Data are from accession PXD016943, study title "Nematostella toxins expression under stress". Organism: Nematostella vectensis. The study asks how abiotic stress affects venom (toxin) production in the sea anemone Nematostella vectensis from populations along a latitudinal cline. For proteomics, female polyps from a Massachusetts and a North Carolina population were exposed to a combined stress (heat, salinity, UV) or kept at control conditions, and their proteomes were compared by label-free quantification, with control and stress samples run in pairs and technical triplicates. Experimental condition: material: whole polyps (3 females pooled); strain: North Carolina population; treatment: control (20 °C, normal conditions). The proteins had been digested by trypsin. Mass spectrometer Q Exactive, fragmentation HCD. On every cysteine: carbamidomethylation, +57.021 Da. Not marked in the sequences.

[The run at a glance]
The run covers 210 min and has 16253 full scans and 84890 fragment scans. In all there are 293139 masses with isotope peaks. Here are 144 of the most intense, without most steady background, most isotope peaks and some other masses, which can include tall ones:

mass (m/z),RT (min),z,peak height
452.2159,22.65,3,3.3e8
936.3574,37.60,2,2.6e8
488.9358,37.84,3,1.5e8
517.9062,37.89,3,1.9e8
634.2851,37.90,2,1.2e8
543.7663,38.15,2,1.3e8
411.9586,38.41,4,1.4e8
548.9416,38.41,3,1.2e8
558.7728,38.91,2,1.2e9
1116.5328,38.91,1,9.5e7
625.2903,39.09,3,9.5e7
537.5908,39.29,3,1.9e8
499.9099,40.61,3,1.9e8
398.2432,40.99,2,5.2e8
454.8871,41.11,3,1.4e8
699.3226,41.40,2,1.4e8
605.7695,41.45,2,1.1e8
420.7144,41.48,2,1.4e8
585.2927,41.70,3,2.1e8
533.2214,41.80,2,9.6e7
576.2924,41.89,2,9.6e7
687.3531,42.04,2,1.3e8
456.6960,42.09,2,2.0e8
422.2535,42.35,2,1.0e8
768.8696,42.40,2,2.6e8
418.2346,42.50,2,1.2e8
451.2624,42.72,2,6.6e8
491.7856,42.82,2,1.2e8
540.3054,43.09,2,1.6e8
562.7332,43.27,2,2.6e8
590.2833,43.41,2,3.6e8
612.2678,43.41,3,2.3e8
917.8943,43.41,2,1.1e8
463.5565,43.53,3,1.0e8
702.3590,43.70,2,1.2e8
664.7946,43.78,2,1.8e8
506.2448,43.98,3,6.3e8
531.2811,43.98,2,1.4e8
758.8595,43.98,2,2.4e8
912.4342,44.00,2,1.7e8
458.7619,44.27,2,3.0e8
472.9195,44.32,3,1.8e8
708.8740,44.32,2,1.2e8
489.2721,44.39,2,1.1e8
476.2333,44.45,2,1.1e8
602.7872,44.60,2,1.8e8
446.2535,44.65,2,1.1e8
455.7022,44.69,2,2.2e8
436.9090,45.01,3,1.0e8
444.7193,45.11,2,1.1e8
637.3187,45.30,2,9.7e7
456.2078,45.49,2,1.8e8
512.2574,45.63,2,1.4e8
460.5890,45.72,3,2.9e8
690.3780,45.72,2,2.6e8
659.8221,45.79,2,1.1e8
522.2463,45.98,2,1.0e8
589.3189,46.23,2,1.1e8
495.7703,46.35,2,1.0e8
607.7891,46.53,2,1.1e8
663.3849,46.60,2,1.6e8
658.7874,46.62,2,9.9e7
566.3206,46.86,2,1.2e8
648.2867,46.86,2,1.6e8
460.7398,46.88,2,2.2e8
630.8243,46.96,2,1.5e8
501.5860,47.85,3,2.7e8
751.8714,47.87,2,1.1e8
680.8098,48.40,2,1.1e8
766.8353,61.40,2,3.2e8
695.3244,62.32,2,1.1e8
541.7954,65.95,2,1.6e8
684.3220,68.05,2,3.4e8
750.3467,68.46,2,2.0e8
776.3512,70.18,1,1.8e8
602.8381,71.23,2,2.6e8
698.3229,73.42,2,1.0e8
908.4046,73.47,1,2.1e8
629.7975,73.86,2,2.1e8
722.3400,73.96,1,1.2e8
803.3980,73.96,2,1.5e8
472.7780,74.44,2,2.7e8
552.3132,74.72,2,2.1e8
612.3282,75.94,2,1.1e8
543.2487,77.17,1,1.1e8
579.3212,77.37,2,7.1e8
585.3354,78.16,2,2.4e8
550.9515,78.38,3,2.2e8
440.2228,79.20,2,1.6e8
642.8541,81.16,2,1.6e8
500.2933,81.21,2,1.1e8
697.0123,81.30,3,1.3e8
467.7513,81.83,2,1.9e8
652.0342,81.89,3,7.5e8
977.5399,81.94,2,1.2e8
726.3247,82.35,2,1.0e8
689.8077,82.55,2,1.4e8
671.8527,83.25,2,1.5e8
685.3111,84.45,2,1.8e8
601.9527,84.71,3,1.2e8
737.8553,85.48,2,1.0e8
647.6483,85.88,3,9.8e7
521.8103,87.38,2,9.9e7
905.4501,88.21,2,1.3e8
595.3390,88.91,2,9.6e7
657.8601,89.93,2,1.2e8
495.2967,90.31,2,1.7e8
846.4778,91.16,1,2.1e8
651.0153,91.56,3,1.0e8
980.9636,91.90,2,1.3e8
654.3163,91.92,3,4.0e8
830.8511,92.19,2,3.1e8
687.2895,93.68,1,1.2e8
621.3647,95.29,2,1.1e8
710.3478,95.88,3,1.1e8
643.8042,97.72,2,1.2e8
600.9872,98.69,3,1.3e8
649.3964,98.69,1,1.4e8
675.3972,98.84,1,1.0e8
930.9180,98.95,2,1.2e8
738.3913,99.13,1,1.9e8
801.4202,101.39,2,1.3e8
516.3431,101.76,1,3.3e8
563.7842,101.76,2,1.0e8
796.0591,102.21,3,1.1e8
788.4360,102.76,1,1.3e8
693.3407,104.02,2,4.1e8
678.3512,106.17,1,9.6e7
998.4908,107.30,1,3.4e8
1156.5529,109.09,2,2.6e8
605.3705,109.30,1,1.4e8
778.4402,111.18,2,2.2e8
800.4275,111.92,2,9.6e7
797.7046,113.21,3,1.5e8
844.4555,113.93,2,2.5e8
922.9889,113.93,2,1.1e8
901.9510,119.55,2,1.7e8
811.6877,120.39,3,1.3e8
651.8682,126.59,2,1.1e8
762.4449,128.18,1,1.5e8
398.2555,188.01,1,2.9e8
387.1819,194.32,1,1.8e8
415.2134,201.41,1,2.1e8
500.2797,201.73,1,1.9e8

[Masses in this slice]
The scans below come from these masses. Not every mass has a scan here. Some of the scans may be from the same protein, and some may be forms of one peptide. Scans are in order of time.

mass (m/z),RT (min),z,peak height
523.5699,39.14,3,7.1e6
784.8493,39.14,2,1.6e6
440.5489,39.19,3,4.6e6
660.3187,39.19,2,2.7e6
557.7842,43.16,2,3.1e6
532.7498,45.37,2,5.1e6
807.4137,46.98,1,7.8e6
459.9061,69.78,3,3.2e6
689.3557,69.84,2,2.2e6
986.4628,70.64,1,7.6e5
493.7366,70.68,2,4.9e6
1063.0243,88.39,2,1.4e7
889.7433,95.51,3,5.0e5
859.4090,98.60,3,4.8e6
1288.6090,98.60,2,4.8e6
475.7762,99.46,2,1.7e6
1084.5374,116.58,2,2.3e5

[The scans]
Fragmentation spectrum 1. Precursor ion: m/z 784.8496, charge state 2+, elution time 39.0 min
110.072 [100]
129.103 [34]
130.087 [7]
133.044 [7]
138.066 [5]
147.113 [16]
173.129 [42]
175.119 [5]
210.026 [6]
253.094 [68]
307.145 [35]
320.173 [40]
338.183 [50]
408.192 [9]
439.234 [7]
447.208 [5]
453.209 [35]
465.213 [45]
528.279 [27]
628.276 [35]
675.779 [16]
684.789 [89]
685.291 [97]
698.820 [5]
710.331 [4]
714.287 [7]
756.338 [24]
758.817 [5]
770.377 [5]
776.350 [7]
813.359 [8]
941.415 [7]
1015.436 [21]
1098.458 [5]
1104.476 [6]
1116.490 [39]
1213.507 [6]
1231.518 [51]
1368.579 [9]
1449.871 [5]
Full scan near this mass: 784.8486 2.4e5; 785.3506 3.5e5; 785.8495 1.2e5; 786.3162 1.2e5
Marked peaks:
ion	m/z
immonium H	110.07
y(11)^2+i	685.29
y(11)^2	684.79
HD internal	253.09
y(10)	1231.52
b(3)	338.18
y(4)	465.21
a(2)	173.13
b(3)-18	320.17
y(9)	1116.49
y(2)	307.15
y(5)	628.28
b(4)	453.21
y(1)-18	129.10
y(6)	756.34
y(8)	1015.44
y(11)-18^2	675.78
y(1)	147.11
y(11)	1368.58
y(3)	408.19
b(7)	813.36
b(8)	941.42
b(6)	714.29
y(1)-17	130.09
immonium C(cam)	133.04
y(10)-18	1213.51
b(9)	1104.48
y(4)-18	447.21
y(9)-18	1098.46
Best candidate: SIHDTCVQYGTCK
Match confidence: very high

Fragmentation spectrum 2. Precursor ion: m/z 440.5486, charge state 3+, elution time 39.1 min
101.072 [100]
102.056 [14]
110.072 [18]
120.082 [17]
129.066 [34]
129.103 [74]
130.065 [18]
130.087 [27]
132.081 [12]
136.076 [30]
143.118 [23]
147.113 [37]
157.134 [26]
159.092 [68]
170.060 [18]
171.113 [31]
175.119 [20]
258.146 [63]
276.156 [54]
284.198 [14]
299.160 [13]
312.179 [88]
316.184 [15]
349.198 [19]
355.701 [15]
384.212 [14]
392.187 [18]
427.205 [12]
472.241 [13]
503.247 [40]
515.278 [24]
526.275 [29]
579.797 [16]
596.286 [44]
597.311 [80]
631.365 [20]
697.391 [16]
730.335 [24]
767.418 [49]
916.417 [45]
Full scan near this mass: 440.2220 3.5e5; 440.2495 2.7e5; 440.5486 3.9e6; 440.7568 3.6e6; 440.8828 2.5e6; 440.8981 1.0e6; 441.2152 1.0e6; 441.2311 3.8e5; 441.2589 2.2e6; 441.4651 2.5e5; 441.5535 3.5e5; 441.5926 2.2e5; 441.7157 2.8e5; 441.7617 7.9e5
Marked peaks:
ion	m/z
a(2)	101.07
y(1)-18	129.10
immonium W	159.09
y(2)-18	258.15
y(2)	276.16
y(9)^2	596.29
y(8)^2	503.25
y(1)	147.11
b(2)	129.07
y(1)-17	130.09
AWTR internal	515.28
immonium E	102.06
y(4)-18	472.24
Best candidate: GAWTREEVDEK
Match confidence: high

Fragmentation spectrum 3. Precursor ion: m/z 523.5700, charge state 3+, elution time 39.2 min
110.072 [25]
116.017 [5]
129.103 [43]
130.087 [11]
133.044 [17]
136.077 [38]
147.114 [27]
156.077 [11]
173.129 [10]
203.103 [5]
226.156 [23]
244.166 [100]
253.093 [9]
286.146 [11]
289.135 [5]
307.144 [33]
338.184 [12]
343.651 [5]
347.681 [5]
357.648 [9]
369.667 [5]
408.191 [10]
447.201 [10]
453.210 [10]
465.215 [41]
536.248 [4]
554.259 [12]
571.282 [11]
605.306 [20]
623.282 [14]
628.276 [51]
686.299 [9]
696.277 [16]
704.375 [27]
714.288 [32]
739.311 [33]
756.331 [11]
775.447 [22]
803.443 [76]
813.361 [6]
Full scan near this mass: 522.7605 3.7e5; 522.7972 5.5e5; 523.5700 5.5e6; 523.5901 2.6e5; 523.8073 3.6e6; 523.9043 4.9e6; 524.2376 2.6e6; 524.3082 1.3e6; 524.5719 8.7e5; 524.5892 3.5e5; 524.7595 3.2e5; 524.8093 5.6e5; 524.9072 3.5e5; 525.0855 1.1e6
The same neutral mass as scan 1, at another charge and at about the same time. Recurring here: that scan's b(6), b(7), y(1), y(2), y(3), y(4), y(5) and y(6).
Marked peaks:
ion	m/z
y(5)	628.28
y(1)-18	129.10
y(4)	465.22
immonium Y	136.08
y(6)-17	739.31
y(2)	307.14
b(6)	714.29
y(1)	147.11
immonium H	110.07
immonium C(cam)	133.04
b(6)-18	696.28
b(5)	554.26
b(3)	338.18
y(1)-17	130.09
y(6)	756.33
y(4)-18	447.20
a(2)	173.13
y(3)	408.19
b(4)	453.21
a(6)	686.30
HD internal	253.09
b(6)^2	357.65
b(7)	813.36
y(2)-18	289.14
y(6)-18^2	369.67
b(5)-18	536.25
Best candidate: SIHDTCVQYGTCK
Match confidence: very high

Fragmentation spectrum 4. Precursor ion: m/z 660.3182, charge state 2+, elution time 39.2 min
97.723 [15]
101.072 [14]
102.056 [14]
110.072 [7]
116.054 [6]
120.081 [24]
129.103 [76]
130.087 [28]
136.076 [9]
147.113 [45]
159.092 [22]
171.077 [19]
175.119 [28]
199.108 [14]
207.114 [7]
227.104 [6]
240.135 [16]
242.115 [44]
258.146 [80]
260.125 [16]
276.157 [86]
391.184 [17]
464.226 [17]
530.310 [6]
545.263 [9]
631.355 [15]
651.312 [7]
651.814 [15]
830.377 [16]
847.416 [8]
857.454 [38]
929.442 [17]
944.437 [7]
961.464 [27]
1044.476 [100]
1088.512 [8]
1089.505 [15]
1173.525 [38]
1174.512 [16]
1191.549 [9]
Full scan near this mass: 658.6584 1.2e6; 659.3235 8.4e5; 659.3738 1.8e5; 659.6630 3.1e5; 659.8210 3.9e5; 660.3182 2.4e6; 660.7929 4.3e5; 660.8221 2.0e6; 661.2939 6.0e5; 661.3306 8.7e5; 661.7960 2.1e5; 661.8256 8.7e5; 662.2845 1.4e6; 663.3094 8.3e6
Marked peaks:
ion	m/z
b(9)	1044.48
y(2)	276.16
y(2)-18	258.15
y(1)-18	129.10
y(1)	147.11
b(10)	1173.53
y(1)-17	130.09
immonium W	159.09
y(3)	391.18
b(8)	929.44
b(7)	830.38
parent-17^2	651.81
a(2)	101.07
immonium E	102.06
y(9)	1191.55
parent-18^2	651.31
Best candidate: GAWTREEVDEK
Match confidence: high

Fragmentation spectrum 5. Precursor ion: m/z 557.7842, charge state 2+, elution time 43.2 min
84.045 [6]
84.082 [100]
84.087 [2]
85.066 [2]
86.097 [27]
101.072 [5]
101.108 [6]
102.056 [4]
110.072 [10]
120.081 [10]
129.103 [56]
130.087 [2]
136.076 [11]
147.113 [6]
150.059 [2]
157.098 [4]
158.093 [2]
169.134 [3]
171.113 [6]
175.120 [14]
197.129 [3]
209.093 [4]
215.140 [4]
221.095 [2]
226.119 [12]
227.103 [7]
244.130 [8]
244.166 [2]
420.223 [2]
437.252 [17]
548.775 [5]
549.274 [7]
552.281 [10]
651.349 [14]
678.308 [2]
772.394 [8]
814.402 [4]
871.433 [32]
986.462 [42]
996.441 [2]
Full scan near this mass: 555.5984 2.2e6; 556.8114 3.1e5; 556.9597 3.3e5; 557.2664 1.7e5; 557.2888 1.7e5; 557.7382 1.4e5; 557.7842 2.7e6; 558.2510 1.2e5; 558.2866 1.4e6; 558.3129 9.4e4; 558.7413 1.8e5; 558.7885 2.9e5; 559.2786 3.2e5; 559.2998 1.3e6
Marked peaks:
ion	m/z
immonium K-17	84.08
y(8)	986.46
y(7)	871.43
y(3)	437.25
y(1)	175.12
y(5)	651.35
b(2)-18	226.12
immonium Y	136.08
y(4)	552.28
b(2)	244.13
parent-17^2	549.27
b(2)-17	227.10
a(1)	101.11
parent-18^2	548.78
y(1)-17	158.09
b(6)	678.31
y(3)-17	420.22
Best candidate: KDGYVDYVR
Match confidence: very high

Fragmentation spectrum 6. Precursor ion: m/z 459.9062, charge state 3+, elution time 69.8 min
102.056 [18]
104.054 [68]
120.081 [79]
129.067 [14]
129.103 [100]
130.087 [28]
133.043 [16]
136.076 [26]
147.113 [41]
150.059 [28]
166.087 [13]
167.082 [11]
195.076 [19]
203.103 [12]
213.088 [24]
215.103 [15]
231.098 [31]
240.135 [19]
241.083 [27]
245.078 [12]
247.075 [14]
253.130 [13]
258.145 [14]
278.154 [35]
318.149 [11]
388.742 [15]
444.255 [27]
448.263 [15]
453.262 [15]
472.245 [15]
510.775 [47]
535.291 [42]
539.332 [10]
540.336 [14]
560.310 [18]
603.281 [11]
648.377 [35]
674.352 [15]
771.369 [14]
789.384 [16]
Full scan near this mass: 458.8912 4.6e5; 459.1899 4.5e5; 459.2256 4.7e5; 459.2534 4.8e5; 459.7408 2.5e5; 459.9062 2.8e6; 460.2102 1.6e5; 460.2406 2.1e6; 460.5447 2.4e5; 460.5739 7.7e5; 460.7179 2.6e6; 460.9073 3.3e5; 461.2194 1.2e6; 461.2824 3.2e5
Marked peaks:
ion	m/z
y(1)-18	129.10
immonium M	104.05
y(9)^2	510.78
y(5)	535.29
y(1)	147.11
y(6)	648.38
y(2)	278.15
a(2)	231.10
y(1)-17	130.09
y(8)-18^2	444.26
b(2)-18	241.08
EK-18 internal	240.14
y(10)^2	560.31
a(1)	102.06
VD internal	215.10
VDEK internal	472.25
y(4)	448.26
y(7)^2	388.74
y(8)^2	453.26
EK internal	258.15
DE internal	245.08
Best candidate: EEVDEKLSGIMK
Match confidence: very high

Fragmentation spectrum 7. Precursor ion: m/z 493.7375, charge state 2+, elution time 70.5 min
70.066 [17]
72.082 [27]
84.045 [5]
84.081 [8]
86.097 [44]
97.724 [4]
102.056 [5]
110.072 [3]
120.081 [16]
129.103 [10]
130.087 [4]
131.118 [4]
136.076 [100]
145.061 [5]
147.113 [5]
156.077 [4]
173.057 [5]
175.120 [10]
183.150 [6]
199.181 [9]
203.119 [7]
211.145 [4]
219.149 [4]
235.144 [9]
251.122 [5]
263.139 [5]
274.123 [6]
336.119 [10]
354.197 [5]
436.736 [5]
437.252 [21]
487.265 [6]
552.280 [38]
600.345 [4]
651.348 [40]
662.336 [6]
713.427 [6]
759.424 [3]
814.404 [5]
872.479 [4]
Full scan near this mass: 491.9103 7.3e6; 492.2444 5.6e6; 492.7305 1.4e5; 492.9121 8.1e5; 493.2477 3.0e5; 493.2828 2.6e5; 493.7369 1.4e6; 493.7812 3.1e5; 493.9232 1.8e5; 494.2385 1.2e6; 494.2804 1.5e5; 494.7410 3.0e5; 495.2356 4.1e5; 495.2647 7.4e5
Compared with scan 5, this peptide measures about 128.09 Da lighter. Shared peaks include that scan's y(1), y(3), y(4) and y(5).
Marked peaks:
ion	m/z
immonium Y	136.08
y(5)	651.35
y(4)	552.28
immonium V	72.08
y(3)	437.25
y(1)	175.12
b(3)	336.12
YV-28 internal	235.14
b(2)	173.06
y(6)	814.40
a(2)	145.06
YV internal	263.14
Best candidate: DGYVDYVR
Match confidence: very high

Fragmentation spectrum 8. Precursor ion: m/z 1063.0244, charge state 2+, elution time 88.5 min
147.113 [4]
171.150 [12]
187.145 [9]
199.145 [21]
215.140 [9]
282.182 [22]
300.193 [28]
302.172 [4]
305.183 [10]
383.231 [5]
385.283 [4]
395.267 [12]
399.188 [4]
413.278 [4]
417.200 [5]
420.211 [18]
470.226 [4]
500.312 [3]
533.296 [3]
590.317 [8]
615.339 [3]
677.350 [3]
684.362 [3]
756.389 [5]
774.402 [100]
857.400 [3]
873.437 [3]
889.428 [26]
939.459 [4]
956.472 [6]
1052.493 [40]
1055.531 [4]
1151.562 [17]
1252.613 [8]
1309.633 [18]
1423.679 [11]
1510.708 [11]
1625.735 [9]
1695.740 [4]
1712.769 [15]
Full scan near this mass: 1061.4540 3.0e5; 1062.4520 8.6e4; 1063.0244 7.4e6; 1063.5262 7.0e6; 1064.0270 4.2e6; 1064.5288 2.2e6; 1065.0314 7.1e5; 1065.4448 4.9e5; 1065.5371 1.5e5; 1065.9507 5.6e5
Marked peaks:
ion	m/z
y(8)	774.40
y(10)	1052.49
b(3)	300.19
y(9)	889.43
b(3)-18	282.18
b(2)	199.15
y(4)	420.21
y(13)	1309.63
y(11)	1151.56
y(17)	1712.77
a(2)	171.15
b(4)-18	395.27
y(15)	1510.71
y(14)	1423.68
y(3)	305.18
y(16)	1625.74
TL-28 internal	187.15
TL internal	215.14
y(6)	590.32
y(12)	1252.61
b(10)-18	956.47
y(8)-18	756.39
TLSD internal	417.20
b(4)	413.28
PSGID internal	470.23
TLS internal	302.17
y(17)-17	1695.74
y(1)	147.11
a(4)	385.28
b(9)	873.44
y(5)	533.30
b(6)	615.34
b(5)	500.31
b(7)-18	684.36
y(7)	677.35
Best candidate: VVTLSDSNGTVYDPSGIDSAK
Match confidence: very high

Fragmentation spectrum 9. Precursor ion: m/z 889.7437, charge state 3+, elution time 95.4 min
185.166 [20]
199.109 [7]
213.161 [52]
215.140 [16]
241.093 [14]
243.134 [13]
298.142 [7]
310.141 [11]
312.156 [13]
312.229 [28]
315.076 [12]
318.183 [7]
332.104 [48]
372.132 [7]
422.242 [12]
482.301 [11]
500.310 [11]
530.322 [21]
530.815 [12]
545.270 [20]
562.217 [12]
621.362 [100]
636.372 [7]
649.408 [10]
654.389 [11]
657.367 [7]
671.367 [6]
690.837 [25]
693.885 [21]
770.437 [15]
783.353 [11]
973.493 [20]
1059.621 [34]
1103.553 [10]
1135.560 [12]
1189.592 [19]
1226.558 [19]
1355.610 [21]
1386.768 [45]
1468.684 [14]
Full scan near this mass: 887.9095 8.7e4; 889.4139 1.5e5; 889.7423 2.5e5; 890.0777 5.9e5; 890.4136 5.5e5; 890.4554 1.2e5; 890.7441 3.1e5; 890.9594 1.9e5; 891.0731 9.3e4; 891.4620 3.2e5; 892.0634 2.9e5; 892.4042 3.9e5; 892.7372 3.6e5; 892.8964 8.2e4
Marked peaks:
ion	m/z
b(3)	332.10
y(12)	1386.77
y(9)	1059.62
y(12)^2	693.89
y(9)^2	530.32
y(18)^2	973.49
y(3)	422.24
b(3)-17	315.08
y(5)	649.41
PEA internal	298.14
Best candidate: NGCMCVGEGANMPTEPEAIKVFQK
Match confidence: high

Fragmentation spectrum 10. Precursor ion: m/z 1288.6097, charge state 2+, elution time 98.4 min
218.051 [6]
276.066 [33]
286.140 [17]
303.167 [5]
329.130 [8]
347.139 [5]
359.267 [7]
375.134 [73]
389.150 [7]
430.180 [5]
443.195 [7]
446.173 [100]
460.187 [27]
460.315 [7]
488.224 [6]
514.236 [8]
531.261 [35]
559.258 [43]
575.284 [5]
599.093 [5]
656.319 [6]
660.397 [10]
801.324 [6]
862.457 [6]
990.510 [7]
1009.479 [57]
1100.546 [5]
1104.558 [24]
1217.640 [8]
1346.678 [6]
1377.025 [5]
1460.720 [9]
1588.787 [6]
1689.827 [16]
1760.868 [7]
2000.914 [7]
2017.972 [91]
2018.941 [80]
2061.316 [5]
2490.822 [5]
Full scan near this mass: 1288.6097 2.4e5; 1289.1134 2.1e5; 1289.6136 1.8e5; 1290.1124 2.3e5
Marked peaks:
ion	m/z
b(4)	446.17
y(18)	2017.97
b(3)	375.13
y(18)^2	1009.48
b(5)	559.26
a(5)	531.26
b(2)	276.07
y(10)	1104.56
DVA internal	286.14
y(15)	1689.83
y(6)	660.40
y(13)	1460.72
PCA internal	329.13
y(11)	1217.64
y(18)-17	2000.91
y(9)	990.51
y(16)	1760.87
y(4)	460.32
y(3)	359.27
y(14)	1588.79
b(6)	656.32
y(8)	862.46
y(12)	1346.68
PCAT internal	430.18
a(3)	347.14
Best candidate: CDVALPCATQNEINQSDAETLVK
Match confidence: very high

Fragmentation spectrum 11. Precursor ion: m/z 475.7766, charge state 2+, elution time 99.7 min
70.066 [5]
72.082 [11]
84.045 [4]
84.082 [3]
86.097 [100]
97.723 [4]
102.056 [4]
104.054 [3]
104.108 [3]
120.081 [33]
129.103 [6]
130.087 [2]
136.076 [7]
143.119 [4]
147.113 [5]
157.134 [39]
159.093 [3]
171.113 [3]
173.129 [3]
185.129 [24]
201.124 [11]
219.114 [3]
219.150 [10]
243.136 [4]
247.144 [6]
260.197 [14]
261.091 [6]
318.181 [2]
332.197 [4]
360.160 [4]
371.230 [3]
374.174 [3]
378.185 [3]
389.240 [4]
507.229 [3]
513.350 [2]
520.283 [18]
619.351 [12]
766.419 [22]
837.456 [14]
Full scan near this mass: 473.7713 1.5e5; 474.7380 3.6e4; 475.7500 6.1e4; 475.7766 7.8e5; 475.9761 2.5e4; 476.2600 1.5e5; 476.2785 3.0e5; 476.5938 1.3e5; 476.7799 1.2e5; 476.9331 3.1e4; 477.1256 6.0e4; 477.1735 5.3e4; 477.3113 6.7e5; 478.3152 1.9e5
Marked peaks:
ion	m/z
immonium L/I	86.10
a(2)	157.13
immonium F	120.08
b(2)	185.13
y(6)	766.42
y(4)	520.28
y(7)	837.46
y(2)	260.20
y(5)	619.35
immonium V	72.08
FV-28 internal	219.15
y(1)-18	129.10
FV internal	247.14
ME internal	261.09
y(1)	147.11
immonium E-18	84.05
b(3)	332.20
y(3)	389.24
immonium E	102.06
VME internal	360.16
EL internal	243.14
y(3)-18	371.23
immonium K-17	84.08
FVME internal	507.23
AF internal	219.11
FVM internal	378.19
MEL internal	374.17
immonium M	104.05
AFV internal	318.18
y(1)-17	130.09
Best candidate: LAFVMELK
Match confidence: very high

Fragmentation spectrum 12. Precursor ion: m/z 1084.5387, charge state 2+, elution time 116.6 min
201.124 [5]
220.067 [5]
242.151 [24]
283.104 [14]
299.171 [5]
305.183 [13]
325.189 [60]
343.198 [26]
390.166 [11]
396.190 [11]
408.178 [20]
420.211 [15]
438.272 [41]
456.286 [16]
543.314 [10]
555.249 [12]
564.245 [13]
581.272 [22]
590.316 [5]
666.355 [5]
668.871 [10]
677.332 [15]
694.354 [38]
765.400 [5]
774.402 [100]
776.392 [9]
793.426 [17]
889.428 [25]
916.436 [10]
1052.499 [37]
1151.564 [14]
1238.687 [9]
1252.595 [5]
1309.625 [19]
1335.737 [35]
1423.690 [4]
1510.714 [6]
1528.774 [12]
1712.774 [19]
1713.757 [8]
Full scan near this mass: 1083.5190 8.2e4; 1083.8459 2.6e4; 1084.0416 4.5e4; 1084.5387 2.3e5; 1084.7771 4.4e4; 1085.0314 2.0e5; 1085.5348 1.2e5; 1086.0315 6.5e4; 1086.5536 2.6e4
Compared with scan 8, the neutral mass is about 43.03 Da heavier. The peaks in common include scan 8's y(9), y(10), y(11), y(12), y(13), y(14), y(15) and y(17).
Marked peaks:
ion	m/z
y(8)	774.40
b(3)-18	325.19
b(4)-18	438.27
y(10)	1052.50
b(3)	343.20
y(9)	889.43
b(2)	242.15
y(17)	1712.77
y(13)	1309.63
b(4)	456.29
y(4)	420.21
y(11)	1151.56
y(3)	305.18
b(5)	543.31
b(9)	916.44
y(15)	1510.71
y(12)	1252.60
y(6)	590.32
y(2)-17	201.12
y(14)	1423.69
Best candidate: [Carbamyl]-VVTLSDSNGTVYDPSGIDSAK
Match confidence: high

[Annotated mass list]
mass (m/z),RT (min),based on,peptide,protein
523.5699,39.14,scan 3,SIHDTCVQYGTCK,Glutamate dehydrogenase (A7SE06)
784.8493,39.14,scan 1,SIHDTCVQYGTCK,Glutamate dehydrogenase (A7SE06)
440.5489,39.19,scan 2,GAWTREEVDEK,Glutamate dehydrogenase (A7SE06)
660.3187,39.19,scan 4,GAWTREEVDEK,Glutamate dehydrogenase (A7SE06)
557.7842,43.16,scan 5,KDGYVDYVR,Glutamate dehydrogenase (A7SE06)
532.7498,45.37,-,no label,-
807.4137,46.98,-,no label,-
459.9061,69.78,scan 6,EEVDEKLSGIMK,Glutamate dehydrogenase (A7SE06)
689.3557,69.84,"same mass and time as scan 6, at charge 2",EEVDEKLSGIMK,Glutamate dehydrogenase (A7SE06)
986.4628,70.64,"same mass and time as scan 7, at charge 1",DGYVDYVR,Glutamate dehydrogenase (A7SE06)
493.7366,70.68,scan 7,DGYVDYVR,Glutamate dehydrogenase (A7SE06)
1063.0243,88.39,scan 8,VVTLSDSNGTVYDPSGIDSAK,Glutamate dehydrogenase (A7SE06)
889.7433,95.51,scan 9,NGCMCVGEGANMPTEPEAIKVFQK,Glutamate dehydrogenase (A7SE06)
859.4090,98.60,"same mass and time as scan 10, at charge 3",CDVALPCATQNEINQSDAETLVK,Glutamate dehydrogenase (A7SE06)
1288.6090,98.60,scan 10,CDVALPCATQNEINQSDAETLVK,Glutamate dehydrogenase (A7SE06)
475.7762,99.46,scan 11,LAFVMELK,Glutamate dehydrogenase (A7SE06)
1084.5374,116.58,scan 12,[Carbamyl]-VVTLSDSNGTVYDPSGIDSAK,Glutamate dehydrogenase (A7SE06)

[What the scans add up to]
- Scans 1, 2, 3, 4, 5, 6, 7, 8, 9, 10, 11 and 12: 9 peptides of Glutamate dehydrogenase (NEMVEDRAFT_v1g169502, A7SE06). These scans cover residues 259-287, 316-362 and 392-429 of its 449 residues.